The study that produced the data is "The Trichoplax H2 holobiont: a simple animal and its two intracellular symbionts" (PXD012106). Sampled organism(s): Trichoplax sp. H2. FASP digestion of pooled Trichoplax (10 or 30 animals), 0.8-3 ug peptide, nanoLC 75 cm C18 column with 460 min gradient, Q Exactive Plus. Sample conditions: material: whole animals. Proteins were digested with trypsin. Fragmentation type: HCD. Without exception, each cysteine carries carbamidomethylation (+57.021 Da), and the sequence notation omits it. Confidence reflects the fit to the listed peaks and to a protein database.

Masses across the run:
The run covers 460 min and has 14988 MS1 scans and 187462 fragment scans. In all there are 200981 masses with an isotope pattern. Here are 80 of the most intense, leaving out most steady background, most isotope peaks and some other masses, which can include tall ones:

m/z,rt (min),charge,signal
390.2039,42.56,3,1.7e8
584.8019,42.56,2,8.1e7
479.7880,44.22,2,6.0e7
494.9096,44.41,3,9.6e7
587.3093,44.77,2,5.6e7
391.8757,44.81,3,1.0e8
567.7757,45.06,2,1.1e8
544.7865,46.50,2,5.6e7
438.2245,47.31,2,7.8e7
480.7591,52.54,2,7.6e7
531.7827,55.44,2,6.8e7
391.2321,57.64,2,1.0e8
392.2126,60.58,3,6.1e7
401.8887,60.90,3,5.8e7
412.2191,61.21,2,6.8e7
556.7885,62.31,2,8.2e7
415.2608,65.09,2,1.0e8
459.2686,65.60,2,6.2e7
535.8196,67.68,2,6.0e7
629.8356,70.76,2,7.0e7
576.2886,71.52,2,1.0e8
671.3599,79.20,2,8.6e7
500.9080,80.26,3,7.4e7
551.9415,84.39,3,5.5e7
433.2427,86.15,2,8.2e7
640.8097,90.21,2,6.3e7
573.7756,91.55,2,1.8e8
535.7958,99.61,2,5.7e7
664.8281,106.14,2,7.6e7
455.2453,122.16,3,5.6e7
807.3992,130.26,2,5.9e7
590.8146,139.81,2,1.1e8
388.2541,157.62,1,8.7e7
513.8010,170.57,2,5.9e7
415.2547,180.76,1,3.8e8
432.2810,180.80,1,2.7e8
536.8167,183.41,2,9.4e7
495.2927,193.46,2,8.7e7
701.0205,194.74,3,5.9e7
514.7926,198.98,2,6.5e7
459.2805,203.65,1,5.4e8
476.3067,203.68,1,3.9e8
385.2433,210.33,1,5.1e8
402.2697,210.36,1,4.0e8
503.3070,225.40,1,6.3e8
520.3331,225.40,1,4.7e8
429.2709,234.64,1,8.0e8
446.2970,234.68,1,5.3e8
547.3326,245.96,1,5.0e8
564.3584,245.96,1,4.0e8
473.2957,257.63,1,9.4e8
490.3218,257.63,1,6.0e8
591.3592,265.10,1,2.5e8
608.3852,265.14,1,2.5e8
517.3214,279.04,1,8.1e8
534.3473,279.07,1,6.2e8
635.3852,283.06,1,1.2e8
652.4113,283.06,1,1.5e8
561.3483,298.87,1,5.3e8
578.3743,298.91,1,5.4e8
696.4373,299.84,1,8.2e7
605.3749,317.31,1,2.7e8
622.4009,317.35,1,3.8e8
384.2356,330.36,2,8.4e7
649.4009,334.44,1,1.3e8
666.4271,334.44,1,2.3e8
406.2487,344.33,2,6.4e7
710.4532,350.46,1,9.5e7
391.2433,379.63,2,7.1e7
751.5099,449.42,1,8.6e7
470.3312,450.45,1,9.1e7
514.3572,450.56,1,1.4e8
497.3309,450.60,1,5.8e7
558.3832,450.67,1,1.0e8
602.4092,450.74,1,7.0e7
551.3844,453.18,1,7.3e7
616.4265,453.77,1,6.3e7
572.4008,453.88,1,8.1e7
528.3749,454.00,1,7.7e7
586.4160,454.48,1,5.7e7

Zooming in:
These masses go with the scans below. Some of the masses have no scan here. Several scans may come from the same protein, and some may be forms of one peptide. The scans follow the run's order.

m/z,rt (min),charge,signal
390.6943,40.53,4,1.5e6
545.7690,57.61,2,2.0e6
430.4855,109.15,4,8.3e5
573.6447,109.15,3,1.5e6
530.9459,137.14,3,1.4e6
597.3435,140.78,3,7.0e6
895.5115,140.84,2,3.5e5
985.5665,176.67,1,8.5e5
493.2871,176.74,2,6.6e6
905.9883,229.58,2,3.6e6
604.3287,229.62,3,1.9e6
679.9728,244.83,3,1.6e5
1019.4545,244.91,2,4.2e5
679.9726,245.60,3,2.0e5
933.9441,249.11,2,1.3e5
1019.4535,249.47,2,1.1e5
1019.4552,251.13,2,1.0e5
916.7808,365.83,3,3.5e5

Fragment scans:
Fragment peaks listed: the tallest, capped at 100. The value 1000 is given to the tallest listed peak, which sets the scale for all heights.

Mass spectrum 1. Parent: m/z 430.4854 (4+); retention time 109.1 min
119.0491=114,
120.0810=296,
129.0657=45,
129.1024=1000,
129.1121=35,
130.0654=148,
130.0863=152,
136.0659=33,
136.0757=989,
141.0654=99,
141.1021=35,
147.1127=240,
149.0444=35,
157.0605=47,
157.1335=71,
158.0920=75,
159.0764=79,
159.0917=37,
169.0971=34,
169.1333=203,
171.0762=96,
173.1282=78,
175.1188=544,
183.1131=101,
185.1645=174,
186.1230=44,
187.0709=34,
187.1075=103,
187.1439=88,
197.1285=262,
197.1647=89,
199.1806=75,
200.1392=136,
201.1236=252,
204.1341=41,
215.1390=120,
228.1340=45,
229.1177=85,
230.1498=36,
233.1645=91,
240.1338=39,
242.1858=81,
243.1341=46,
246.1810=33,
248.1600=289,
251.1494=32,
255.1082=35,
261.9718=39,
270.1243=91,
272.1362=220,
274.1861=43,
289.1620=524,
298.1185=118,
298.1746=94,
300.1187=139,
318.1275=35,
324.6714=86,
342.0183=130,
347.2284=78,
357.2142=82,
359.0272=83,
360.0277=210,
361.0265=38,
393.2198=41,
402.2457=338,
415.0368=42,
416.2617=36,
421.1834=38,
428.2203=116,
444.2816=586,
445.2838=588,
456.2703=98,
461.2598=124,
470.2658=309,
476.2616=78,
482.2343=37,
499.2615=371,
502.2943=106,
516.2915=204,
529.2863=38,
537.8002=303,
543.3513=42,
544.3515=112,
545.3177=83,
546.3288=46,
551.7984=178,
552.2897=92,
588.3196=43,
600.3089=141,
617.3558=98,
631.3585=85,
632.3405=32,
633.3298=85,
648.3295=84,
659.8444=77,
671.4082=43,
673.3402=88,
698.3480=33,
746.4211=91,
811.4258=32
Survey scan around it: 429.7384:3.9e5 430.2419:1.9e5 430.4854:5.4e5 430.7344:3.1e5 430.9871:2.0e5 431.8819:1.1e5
Top candidate: KLDIERPSYTNLNR
Confidence: confident
Annotated peaks: 129.1121 R immonium | 136.0757 Y immonium | 158.0920 y1-NH3 | 175.1188 y1 | 242.1858 b2 | 272.1362 y2-NH3 | 289.1620 y2 | 357.2142 b3 | 402.2457 y3 | 461.2598 b8-H2O^2 | 470.2658 b8^2 | 499.2615 y4-NH3 | 516.2915 y4 | 551.7984 b9^2 | 600.3089 y5-NH3 | 673.3402 y11-NH3^2

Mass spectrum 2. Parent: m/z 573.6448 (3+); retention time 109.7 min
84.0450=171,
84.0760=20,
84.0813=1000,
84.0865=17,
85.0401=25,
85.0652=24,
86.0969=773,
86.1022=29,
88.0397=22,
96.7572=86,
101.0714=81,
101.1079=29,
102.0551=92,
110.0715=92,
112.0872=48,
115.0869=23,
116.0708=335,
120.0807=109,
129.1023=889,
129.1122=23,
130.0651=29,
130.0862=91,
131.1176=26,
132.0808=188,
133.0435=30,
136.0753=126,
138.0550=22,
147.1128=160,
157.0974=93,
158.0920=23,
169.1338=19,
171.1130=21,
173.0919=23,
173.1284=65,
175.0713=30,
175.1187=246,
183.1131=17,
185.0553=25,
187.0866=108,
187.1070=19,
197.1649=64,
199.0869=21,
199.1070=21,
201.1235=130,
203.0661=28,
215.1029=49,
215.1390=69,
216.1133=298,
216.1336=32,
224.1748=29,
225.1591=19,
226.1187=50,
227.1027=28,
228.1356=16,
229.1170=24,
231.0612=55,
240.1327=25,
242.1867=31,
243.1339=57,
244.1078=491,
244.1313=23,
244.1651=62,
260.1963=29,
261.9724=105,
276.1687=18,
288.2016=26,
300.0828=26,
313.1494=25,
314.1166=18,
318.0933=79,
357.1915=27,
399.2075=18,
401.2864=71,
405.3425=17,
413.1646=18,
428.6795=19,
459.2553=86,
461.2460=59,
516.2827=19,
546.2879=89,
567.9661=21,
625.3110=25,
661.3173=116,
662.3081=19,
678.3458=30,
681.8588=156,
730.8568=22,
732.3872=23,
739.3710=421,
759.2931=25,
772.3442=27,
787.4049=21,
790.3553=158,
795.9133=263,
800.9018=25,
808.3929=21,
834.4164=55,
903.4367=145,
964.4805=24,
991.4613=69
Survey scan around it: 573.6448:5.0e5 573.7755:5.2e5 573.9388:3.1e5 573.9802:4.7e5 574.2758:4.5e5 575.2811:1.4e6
The same neutral mass as scan 1, at another charge. Shared peaks include scan 1's b2, y1 and y4.
Top candidate: KLDIERPSYTNLNR
Confidence: confident
Annotated peaks: 84.0450 E-H2O immonium | 84.0813 K-NH3 immonium | 86.0969 L/I immonium | 88.0397 D immonium | 101.1079 a1 | 102.0551 E immonium | 112.0872 R-NH3 immonium | 129.1122 R immonium | 136.0753 Y immonium | 158.0920 y1-NH3 | 175.1187 y1 | 224.1748 b2-H2O | 225.1591 b2-NH3 | 242.1867 b2 | 516.2827 y4 | 567.9661 parent-NH3^3 | 625.3110 y10^2 | 681.8588 y11^2 | 730.8568 y12-NH3^2 | 739.3710 y12^2 | 787.4049 y13-NH3^2 | 795.9133 y13^2 | 964.4805 y8
Likely also present: GWLEDSPNTK [z=2] - 147.1128 y1 | 244.1078 b2 | 357.1915 b3 | 459.2553 y4 | 546.2879 y5 | 661.3173 y6 | 790.3553 y7 | 903.4367 y8

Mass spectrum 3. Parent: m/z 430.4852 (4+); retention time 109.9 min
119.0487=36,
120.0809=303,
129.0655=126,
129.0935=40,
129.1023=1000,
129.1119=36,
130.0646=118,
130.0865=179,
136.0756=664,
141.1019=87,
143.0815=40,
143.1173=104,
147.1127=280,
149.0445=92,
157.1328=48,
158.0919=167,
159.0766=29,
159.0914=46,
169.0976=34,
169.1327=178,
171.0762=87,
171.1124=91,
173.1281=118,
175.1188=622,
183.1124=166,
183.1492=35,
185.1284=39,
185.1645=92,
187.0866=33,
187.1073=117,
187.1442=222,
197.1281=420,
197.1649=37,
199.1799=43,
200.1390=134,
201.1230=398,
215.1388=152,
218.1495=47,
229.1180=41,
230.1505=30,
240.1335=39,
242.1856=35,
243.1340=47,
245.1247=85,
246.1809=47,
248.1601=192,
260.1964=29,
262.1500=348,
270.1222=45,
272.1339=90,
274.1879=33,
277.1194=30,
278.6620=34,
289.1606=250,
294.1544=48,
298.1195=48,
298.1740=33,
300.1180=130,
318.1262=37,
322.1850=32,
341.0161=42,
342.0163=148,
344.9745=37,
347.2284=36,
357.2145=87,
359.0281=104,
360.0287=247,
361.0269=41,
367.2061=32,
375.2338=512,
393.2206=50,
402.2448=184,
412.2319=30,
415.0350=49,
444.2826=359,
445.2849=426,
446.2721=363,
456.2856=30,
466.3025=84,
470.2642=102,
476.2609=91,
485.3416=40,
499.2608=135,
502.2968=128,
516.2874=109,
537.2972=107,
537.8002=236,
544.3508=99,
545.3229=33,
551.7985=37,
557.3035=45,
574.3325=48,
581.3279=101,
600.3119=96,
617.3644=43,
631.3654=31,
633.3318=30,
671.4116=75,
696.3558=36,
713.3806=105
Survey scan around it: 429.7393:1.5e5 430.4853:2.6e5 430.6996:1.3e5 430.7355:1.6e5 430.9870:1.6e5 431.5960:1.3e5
The same precursor as scan 1. Recurring here: scan 1's b2, b3, b8^2, b9^2, y1, y2, y3 and y4.
Top candidate: KLDIERPSYTNLNR
Confidence: confident
Annotated peaks: 129.1119 R immonium | 136.0756 Y immonium | 158.0919 y1-NH3 | 175.1188 y1 | 242.1856 b2 | 272.1339 y2-NH3 | 289.1606 y2 | 357.2145 b3 | 402.2448 y3 | 470.2642 b8^2 | 499.2608 y4-NH3 | 516.2874 y4 | 551.7985 b9^2 | 581.3279 b5-H2O | 600.3119 y5-NH3

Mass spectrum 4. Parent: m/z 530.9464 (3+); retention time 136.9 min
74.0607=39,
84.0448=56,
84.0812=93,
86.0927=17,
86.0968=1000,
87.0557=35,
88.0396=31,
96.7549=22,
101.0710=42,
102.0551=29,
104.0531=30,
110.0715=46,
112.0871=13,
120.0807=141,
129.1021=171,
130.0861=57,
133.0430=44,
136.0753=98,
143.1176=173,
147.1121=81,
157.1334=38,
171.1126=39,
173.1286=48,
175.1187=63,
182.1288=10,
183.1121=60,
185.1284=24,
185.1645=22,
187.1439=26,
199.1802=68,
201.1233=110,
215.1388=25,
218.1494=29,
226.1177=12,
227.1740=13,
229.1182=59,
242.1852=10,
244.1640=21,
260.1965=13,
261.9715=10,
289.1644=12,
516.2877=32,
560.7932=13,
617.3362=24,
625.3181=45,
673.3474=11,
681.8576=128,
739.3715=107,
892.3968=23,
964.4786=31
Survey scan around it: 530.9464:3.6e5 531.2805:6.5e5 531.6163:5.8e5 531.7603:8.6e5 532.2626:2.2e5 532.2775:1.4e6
Relative to scan 3, the neutral mass is about 128.09 Da lighter. Shared peaks include that scan's y1, y2 and y4. Moved by the same mass: scan 3's b3 to 229.1182 (b2 here).
Top candidate: LDIERPSYTNLNR
Confidence: confident
Annotated peaks: 74.0607 T immonium | 84.0448 E-H2O immonium | 86.0968 L/I immonium | 87.0557 N immonium | 88.0396 D immonium | 102.0551 E immonium | 112.0871 R-NH3 immonium | 136.0753 Y immonium | 175.1187 y1 | 201.1233 a2 | 229.1182 b2 | 289.1644 y2 | 516.2877 y4 | 560.7932 y9^2 | 617.3362 y5 | 625.3181 y10^2 | 673.3474 y11-NH3^2 | 681.8576 y11^2 | 739.3715 y12^2 | 964.4786 y8

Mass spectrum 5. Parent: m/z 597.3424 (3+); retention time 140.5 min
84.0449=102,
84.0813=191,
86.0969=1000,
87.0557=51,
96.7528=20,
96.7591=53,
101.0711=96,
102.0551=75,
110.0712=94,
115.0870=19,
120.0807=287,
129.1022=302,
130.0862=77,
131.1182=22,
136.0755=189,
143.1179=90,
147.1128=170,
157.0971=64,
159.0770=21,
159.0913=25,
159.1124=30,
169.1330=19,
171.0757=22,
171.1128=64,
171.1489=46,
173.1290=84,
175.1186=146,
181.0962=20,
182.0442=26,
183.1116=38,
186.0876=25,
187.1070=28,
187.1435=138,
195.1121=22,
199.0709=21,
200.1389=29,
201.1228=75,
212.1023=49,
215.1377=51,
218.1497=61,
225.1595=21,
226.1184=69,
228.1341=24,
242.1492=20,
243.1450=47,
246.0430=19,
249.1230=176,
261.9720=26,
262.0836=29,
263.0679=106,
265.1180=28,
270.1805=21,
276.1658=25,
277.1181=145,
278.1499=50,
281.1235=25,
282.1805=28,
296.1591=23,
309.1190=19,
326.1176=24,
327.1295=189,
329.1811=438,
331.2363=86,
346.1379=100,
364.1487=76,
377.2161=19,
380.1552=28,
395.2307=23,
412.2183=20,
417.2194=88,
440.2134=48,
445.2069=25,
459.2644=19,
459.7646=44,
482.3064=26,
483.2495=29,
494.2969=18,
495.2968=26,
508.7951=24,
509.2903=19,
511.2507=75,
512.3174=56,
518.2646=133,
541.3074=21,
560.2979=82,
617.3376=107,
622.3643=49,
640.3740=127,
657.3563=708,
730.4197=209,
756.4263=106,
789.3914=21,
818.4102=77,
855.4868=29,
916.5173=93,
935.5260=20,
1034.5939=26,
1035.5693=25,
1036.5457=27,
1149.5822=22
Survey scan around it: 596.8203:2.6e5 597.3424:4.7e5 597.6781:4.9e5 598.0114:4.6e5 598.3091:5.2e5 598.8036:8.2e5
Top candidate: VGINKQPPTVVPGGDLAK
Confidence: confident
Annotated peaks: 84.0449 Q-NH3 immonium | 84.0813 K-NH3 immonium | 86.0969 L/I immonium | 87.0557 N immonium | 101.0711 Q immonium | 129.1022 a2 | 130.0862 y1-NH3 | 143.1179 internal-GI-CO | 147.1128 y1 | 157.0971 b2 | 171.1128 internal-GI | 195.1121 internal-PP | 200.1389 y2-H2O | 201.1228 y2-NH3 | 212.1023 internal-PGG | 218.1497 y2 | 226.1184 internal-QP | 228.1341 internal-IN | 243.1450 internal-NK | 270.1805 b3 | 278.1499 internal-PPT-H2O | 296.1591 internal-PPT | 327.1295 internal-PGGD | 329.1811 y7^2 | 331.2363 y3 | 395.2307 internal-PPTV | 440.2134 internal-PGGDL | 459.2644 b9-H2O^2 | 494.2969 internal-PPTVV | 495.2968 b5-NH3 | 508.7951 b10-H2O^2 | 509.2903 b10-NH3^2 | 511.2507 internal-PGGDLA | 512.3174 b5 | 560.2979 y6 | 622.3643 b6-H2O | 640.3740 b6 | 657.3563 y7 | 756.4263 y8 | 855.4868 y9 | 935.5260 b9 | 1034.5939 b10 | 1035.5693 y11-H2O

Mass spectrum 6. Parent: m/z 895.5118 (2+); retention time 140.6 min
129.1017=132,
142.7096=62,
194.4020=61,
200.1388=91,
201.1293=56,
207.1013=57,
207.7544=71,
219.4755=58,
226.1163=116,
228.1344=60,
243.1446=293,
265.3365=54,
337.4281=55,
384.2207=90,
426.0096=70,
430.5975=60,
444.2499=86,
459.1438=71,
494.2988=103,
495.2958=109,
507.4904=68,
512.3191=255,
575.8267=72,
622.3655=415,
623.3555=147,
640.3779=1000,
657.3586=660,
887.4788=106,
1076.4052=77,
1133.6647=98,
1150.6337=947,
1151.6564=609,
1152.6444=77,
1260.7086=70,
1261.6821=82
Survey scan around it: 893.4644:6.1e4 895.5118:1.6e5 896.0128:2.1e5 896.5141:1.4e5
Same neutral mass as scan 5, at another charge and at about the same time. Shared peaks include scan 5's b5, b6 and y7.
Top candidate: VGINKQPPTVVPGGDLAK
Confidence: tentative
Annotated peaks: 129.1017 a2 | 200.1388 y2-H2O | 226.1163 internal-QP | 228.1344 internal-IN | 243.1446 internal-NK | 384.2207 b4 | 494.2988 internal-PPTVV | 495.2958 b5-NH3 | 512.3191 b5 | 575.8267 y12^2 | 622.3655 b6-H2O | 623.3555 b6-NH3 | 640.3779 b6 | 657.3586 y7 | 1133.6647 b11 | 1150.6337 y12 | 1260.7086 y13-H2O | 1261.6821 y13-NH3

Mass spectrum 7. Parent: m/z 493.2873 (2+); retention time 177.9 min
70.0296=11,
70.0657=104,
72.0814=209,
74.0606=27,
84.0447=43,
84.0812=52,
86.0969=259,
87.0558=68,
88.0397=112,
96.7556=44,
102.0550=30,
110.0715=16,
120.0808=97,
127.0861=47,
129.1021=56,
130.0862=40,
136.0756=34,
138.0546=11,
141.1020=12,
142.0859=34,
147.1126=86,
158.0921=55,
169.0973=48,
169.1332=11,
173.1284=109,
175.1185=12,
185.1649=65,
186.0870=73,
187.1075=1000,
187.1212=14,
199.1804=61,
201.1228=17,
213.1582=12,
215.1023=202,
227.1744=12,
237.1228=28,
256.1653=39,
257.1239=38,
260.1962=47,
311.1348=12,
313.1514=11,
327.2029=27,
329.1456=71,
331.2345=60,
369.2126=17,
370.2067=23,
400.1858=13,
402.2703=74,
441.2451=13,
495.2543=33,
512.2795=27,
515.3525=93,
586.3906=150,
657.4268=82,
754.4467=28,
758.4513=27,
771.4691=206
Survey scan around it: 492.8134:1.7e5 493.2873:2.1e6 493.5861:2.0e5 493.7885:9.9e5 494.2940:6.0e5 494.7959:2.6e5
Top candidate: DVNAAIAALK
Confidence: confident
Annotated peaks: 72.0814 V immonium | 84.0812 K-NH3 immonium | 86.0969 L/I immonium | 87.0558 N immonium | 88.0397 a1 | 129.1021 y1-H2O | 130.0862 y1-NH3 | 147.1126 y1 | 158.0921 internal-NA-CO | 186.0870 internal-NA | 187.1075 a2 | 215.1023 b2 | 256.1653 internal-AAI | 257.1239 internal-NAA | 260.1962 y2 | 311.1348 b3-H2O | 327.2029 internal-AAIA | 329.1456 b3 | 331.2345 y3 | 370.2067 internal-NAAI | 400.1858 b4 | 402.2703 y4 | 515.3525 y5 | 586.3906 y6 | 657.4268 y7 | 754.4467 y8-NH3 | 771.4691 y8

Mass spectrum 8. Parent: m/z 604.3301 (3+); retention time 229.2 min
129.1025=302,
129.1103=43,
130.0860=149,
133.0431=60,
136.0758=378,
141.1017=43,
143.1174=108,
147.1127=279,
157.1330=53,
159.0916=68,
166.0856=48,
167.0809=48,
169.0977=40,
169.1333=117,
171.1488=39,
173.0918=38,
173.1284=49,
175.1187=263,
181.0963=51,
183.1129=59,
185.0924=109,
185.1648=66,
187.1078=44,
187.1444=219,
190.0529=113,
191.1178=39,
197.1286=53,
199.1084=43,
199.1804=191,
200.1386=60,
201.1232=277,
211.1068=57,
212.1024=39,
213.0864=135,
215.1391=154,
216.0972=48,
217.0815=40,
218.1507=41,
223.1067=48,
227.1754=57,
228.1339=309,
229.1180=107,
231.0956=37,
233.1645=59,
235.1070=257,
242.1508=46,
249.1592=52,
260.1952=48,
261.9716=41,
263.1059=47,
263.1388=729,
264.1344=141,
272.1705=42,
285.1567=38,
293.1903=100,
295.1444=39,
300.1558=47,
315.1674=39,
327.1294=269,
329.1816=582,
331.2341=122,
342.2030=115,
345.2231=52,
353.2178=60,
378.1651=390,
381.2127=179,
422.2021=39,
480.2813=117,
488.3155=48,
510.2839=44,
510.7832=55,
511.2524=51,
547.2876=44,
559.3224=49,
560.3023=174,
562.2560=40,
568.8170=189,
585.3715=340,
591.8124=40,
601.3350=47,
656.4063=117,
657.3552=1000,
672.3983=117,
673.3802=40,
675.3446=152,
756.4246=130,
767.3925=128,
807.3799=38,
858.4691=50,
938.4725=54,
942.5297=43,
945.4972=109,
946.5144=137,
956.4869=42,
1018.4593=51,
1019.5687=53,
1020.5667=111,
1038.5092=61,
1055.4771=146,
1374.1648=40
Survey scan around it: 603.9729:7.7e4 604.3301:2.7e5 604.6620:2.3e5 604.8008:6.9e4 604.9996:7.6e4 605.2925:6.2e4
Top candidate: VGINYQPPSVVPGGDLAK
Confidence: confident
Annotated peaks: 129.1025 a2 | 130.0860 y1-NH3 | 136.0758 Y immonium | 147.1127 y1 | 200.1386 y2-H2O | 201.1232 y2-NH3 | 212.1024 internal-PGG | 218.1507 y2 | 285.1567 internal-GIN | 300.1558 internal-DLA | 327.1294 internal-PGGD | 329.1816 y7^2 | 331.2341 y3 | 353.2178 internal-VVPG | 381.2127 internal-PPSV | 480.2813 internal-PPSVV | 511.2524 internal-PGGDLA | 547.2876 b5 | 560.3023 y6 | 568.8170 y12^2 | 657.3552 y7 | 675.3446 b6 | 756.4246 y8 | 938.4725 b9-H2O | 942.5297 y10 | 956.4869 b9

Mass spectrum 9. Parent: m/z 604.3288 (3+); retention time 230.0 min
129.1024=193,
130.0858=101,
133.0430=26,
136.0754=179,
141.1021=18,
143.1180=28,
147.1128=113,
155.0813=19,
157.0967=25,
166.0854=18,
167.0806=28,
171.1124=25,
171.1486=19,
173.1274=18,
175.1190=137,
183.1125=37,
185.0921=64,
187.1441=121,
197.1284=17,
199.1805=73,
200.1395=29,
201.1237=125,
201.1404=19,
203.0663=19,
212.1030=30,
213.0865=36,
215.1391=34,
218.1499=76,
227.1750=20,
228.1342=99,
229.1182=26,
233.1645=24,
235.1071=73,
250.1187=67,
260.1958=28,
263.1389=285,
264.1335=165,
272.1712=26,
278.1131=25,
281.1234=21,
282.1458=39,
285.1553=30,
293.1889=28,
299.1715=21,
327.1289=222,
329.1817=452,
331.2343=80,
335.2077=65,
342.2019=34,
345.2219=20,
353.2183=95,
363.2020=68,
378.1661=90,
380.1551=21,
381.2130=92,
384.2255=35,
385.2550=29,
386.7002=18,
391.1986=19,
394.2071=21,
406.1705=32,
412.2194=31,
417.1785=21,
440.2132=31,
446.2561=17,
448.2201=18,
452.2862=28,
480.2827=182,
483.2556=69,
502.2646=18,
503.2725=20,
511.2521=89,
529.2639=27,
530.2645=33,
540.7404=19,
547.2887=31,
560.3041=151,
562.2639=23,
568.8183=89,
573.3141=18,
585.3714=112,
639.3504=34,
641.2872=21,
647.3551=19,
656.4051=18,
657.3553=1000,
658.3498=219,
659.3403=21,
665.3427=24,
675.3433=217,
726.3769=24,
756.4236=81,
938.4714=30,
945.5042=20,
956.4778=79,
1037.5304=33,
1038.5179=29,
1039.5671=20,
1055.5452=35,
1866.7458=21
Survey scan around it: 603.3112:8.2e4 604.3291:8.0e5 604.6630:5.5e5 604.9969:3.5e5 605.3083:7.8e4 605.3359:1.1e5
The same precursor as scan 8. The peaks in common include scan 8's y1, y2, y3, y6, y7, y7^2, y8 and y12^2.
Top candidate: VGINYQPPSVVPGGDLAK
Confidence: confident
Annotated peaks: 129.1024 a2 | 130.0858 y1-NH3 | 136.0754 Y immonium | 143.1180 internal-GI-CO | 147.1128 y1 | 155.0813 internal-PG | 157.0967 b2 | 167.0806 internal-PS-H2O | 171.1124 internal-GI | 185.0921 internal-PS | 197.1284 internal-VP | 200.1395 y2-H2O | 201.1237 y2-NH3 | 212.1030 internal-PGG | 218.1499 y2 | 228.1342 internal-IN | 229.1182 internal-DL | 250.1187 internal-NY-CO | 264.1335 internal-PPS-H2O | 278.1131 internal-NY | 282.1458 internal-PPS | 285.1553 internal-GIN | 327.1289 internal-PGGD | 329.1817 y7^2 | 331.2343 y3 | 353.2183 internal-VVPG | 381.2130 internal-PPSV | 384.2255 b4 | 391.1986 internal-INY | 406.1705 internal-NYQ | 440.2132 internal-PGGDL | 446.2561 y4 | 448.2201 internal-GINY | 480.2827 internal-PPSVV | 511.2521 internal-PGGDLA | 530.2645 b5-NH3 | 547.2887 b5 | 560.3041 y6 | 568.8183 y12^2 | 639.3504 y7-H2O | 657.3553 y7 | 675.3433 b6 | 756.4236 y8 | 938.4714 b9-H2O | 956.4778 b9 | 1037.5304 b10-H2O | 1038.5179 b10-NH3 | 1039.5671 y11 | 1055.5452 b10

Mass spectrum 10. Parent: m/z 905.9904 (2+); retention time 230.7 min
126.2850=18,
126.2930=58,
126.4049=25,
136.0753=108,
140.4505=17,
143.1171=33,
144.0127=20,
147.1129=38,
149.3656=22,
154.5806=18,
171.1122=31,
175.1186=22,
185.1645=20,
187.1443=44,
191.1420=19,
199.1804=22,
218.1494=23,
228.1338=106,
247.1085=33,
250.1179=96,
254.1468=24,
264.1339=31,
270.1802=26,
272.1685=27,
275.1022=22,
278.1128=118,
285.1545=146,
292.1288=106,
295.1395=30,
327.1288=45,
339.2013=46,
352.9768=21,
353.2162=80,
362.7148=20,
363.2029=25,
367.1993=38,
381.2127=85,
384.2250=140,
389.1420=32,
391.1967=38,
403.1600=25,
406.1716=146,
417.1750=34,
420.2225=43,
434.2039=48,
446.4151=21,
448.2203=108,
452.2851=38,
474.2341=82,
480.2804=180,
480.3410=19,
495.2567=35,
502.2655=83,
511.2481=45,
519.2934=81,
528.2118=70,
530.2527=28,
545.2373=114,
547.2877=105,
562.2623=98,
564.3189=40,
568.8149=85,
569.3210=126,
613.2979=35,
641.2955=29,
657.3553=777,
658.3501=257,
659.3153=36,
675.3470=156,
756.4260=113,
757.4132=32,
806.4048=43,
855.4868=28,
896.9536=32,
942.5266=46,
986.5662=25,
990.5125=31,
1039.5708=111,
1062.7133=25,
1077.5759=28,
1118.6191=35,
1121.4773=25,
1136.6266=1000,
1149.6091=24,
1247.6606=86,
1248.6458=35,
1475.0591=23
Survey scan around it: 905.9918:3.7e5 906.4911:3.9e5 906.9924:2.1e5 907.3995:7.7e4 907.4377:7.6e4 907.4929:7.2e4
Same neutral mass as scan 9, in a different charge state. Recurring here: scan 9's b5, b6, y1, y2, y7, y8, y11 and y12^2.
Top candidate: VGINYQPPSVVPGGDLAK
Confidence: confident
Annotated peaks: 136.0753 Y immonium | 143.1171 internal-GI-CO | 147.1129 y1 | 171.1122 internal-GI | 218.1494 y2 | 228.1338 internal-IN | 250.1179 internal-NY-CO | 264.1339 internal-YQ-CO | 270.1802 b3 | 278.1128 internal-NY | 285.1545 internal-GIN | 292.1288 internal-YQ | 327.1288 internal-PGGD | 353.2162 internal-VVPG | 367.1993 b4-NH3 | 381.2127 internal-PPSV | 384.2250 b4 | 391.1967 internal-INY | 406.1716 internal-NYQ | 448.2203 internal-GINY | 480.2804 internal-PPSVV | 511.2481 internal-PGGDLA | 519.2934 a5 | 530.2527 b5-NH3 | 547.2877 b5 | 568.8149 y12^2 | 657.3553 y7 | 675.3470 b6 | 756.4260 y8 | 855.4868 y9 | 942.5266 y10 | 1039.5708 y11 | 1118.6191 y12-H2O | 1136.6266 y12 | 1247.6606 y13-NH3

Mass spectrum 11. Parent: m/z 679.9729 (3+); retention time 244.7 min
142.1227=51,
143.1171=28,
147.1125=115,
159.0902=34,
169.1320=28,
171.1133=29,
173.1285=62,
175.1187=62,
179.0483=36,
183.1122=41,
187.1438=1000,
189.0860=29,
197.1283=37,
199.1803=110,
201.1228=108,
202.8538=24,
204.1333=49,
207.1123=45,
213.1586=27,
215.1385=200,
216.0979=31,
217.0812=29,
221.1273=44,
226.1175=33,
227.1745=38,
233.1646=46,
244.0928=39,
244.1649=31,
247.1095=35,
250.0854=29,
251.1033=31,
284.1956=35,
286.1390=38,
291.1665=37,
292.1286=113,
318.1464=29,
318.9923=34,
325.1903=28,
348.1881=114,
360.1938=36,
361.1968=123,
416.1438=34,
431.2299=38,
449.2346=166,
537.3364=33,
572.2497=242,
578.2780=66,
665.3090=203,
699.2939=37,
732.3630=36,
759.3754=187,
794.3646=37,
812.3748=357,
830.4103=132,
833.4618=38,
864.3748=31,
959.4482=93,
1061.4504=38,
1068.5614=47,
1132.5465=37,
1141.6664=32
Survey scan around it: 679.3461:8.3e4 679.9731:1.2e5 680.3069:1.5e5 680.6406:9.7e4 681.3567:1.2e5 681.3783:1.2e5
Top candidate: TIGGGEDSFNTFFSETGSGK
Confidence: confident
Annotated peaks: 143.1171 internal-IG-CO | 147.1125 y1 | 171.1133 internal-IG | 187.1438 a2 | 189.0860 internal-SE-CO | 197.1283 b2-H2O | 204.1333 y2 | 215.1385 b2 | 216.0979 internal-NT | 217.0812 internal-SE | 244.0928 internal-GGE | 244.1649 a3 | 291.1665 y3 | 348.1881 y4 | 431.2299 y5-H2O | 449.2346 y5 | 578.2780 y6 | 665.3090 y7 | 699.2939 b8-H2O | 794.3646 y8-H2O | 812.3748 y8 | 864.3748 b9 | 959.4482 y9 | 1061.4504 b11-H2O

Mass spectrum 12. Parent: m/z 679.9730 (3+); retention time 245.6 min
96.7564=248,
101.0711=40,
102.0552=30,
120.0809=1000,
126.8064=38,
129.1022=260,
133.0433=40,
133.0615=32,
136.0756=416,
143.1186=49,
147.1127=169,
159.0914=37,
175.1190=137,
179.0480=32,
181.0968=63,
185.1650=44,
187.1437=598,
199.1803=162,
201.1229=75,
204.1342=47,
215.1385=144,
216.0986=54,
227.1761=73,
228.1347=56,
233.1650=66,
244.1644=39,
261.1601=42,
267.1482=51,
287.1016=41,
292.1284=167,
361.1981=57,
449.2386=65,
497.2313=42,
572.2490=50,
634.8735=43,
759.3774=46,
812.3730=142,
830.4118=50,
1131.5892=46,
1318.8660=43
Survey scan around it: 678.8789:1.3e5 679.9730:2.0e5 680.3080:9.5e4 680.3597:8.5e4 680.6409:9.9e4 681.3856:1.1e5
The same precursor as scan 11. Shared peaks include that scan's b2, y1, y2, y5 and y8.
Top candidate: TIGGGEDSFNTFFSETGSGK
Confidence: fairly confident
Annotated peaks: 102.0552 E immonium | 120.0809 F immonium | 129.1022 y1-H2O | 147.1127 y1 | 187.1437 a2 | 204.1342 y2 | 215.1385 b2 | 216.0986 internal-NT | 228.1347 internal-IGG | 244.1644 a3 | 449.2386 y5 | 497.2313 b6-H2O | 812.3730 y8

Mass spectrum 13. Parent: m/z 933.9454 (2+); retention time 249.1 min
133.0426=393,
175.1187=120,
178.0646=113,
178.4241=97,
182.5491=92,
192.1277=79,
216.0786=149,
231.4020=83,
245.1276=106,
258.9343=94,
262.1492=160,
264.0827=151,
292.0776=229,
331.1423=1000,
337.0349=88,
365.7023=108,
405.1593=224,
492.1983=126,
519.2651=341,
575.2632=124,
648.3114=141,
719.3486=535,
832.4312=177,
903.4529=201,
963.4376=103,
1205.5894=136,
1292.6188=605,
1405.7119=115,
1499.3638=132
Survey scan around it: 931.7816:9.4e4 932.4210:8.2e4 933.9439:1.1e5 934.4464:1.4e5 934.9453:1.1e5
Top candidate: AVCMLSNSTAIAEAWSR
Confidence: confident
Annotated peaks: 133.0426 C(cam) immonium | 175.1187 y1 | 245.1276 y2-NH3 | 262.1492 y2 | 264.0827 internal-CM-CO | 292.0776 internal-CM | 331.1423 b3 | 405.1593 internal-CML | 519.2651 y4 | 575.2632 b5 | 648.3114 y5 | 719.3486 y6 | 832.4312 y7 | 903.4529 y8 | 1205.5894 y11 | 1292.6188 y12 | 1405.7119 y13

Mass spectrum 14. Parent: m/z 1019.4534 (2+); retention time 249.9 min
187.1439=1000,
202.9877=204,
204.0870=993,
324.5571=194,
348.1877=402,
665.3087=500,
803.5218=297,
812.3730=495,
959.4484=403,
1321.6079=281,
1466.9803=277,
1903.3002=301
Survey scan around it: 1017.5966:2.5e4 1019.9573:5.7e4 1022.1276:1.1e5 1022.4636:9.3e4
Same neutral mass as scan 11, in a different charge state, but 5 min later. Recurring here: scan 11's y4, y7, y8 and y9.
Top candidate: TIGGGEDSFNTFFSETGSGK
Confidence: fairly confident
Annotated peaks: 187.1439 a2 | 348.1877 y4 | 665.3087 y7 | 812.3730 y8 | 959.4484 y9 | 1321.6079 y12

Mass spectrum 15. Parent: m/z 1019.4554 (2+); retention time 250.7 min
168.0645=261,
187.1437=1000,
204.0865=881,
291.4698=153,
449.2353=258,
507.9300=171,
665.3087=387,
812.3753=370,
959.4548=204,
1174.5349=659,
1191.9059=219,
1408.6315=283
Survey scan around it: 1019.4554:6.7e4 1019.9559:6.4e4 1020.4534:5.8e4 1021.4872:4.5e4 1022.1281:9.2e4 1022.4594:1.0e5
Same neutral mass as scan 11, in a different charge state, but 6 min later. Shared peaks include that scan's y5, y7, y8 and y9.
Top candidate: TIGGGEDSFNTFFSETGSGK
Confidence: fairly confident
Annotated peaks: 187.1437 a2 | 449.2353 y5 | 665.3087 y7 | 812.3753 y8 | 959.4548 y9 | 1174.5349 y11 | 1408.6315 y13

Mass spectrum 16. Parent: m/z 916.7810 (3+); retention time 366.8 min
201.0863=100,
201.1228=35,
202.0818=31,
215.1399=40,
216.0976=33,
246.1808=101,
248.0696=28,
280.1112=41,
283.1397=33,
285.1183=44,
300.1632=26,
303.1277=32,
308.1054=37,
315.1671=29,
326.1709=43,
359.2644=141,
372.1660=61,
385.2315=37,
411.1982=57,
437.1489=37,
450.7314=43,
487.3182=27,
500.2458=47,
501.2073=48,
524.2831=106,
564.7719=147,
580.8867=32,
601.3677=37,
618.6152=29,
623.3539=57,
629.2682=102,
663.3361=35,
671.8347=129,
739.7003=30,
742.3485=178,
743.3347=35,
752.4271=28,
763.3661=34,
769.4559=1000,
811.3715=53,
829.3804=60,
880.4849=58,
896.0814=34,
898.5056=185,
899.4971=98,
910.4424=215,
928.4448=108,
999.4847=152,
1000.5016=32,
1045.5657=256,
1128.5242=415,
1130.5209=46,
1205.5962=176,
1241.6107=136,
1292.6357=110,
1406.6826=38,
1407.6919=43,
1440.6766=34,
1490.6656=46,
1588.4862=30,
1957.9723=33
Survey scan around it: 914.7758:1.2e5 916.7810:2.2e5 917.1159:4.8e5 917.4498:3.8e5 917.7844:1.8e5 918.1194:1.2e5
Top candidate: AYHEQLSVAEITNSCFEPANQLVK
Confidence: confident
Annotated peaks: 201.0863 internal-AE | 201.1228 internal-LS | 202.0818 internal-NS | 215.1399 internal-IT | 216.0976 internal-TN | 246.1808 y2 | 248.0696 internal-SC | 280.1112 internal-CF-CO | 283.1397 internal-PAN | 285.1183 internal-TNS-H2O | 303.1277 internal-TNS | 308.1054 internal-CF | 359.2644 y3 | 372.1660 b3 | 385.2315 y7^2 | 411.1982 internal-PANQ | 437.1489 internal-CFE | 487.3182 y4 | 500.2458 b9^2 | 501.2073 b4 | 524.2831 internal-PANQL | 564.7719 b10^2 | 601.3677 y5 | 623.3539 internal-PANQLV | 629.2682 b5 | 671.8347 b12^2 | 742.3485 b6 | 752.4271 y7-NH3 | 763.3661 b14-H2O^2 | 769.4559 y7 | 811.3715 b7-H2O | 829.3804 b7 | 880.4849 y8-H2O | 898.5056 y8 | 910.4424 b8-H2O | 928.4448 b8 | 999.4847 b9 | 1045.5657 y9 | 1128.5242 b10 | 1205.5962 y10 | 1241.6107 b11 | 1292.6357 y11 | 1406.6826 y12 | 1407.6919 y12 isotope

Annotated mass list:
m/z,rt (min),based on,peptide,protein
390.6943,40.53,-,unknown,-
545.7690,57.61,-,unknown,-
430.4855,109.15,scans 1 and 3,KLDIERPSYTNLNR,a variant or close relative of Tubulin alpha chain (B3RTC1)
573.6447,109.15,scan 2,KLDIERPSYTNLNR,a variant or close relative of Tubulin alpha chain (B3RTC1)
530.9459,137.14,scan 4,LDIERPSYTNLNR,a variant or close relative of Tubulin alpha chain (B3RTC1)
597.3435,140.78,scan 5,VGINKQPPTVVPGGDLAK,a variant or close relative of Tubulin alpha chain (B3RTC1)
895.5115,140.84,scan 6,VGINKQPPTVVPGGDLAK (uncertain),"a variant or close relative of Tubulin alpha chain (B3RTC1), if the peptide is right"
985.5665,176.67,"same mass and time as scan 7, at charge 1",DVNAAIAALK,a variant or close relative of Tubulin alpha chain (B3RTC1)
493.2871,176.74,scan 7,DVNAAIAALK,a variant or close relative of Tubulin alpha chain (B3RTC1)
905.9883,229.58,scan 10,VGINYQPPSVVPGGDLAK,a variant or close relative of Tubulin alpha chain (B3RTC1)
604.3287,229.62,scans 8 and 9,VGINYQPPSVVPGGDLAK,a variant or close relative of Tubulin alpha chain (B3RTC1)
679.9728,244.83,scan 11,TIGGGEDSFNTFFSETGSGK,a variant or close relative of Tubulin alpha chain (B3RTC1)
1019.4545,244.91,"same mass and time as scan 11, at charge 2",TIGGGEDSFNTFFSETGSGK,a variant or close relative of Tubulin alpha chain (B3RTC1)
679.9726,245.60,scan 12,TIGGGEDSFNTFFSETGSGK,a variant or close relative of Tubulin alpha chain (B3RTC1)
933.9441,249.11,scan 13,AVCMLSNSTAIAEAWSR,a variant or close relative of Tubulin alpha chain (B3RTC1)
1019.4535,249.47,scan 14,TIGGGEDSFNTFFSETGSGK,a variant or close relative of Tubulin alpha chain (B3RTC1)
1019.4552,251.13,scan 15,TIGGGEDSFNTFFSETGSGK,a variant or close relative of Tubulin alpha chain (B3RTC1)
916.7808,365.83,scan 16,AYHEQLSVAEITNSCFEPANQLVK,a variant or close relative of Tubulin alpha chain (B3RTC1)

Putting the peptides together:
- Scans 1, 2, 3, 4, 5, 7, 8, 9, 10, 11, 12, 13, 14, 15 and 16: 8 peptides of Tubulin alpha chain (TRIADDRAFT_54910, B3RTC1, Trichoplax adhaerens) or of its close relatives. Scan 6 may belong here too.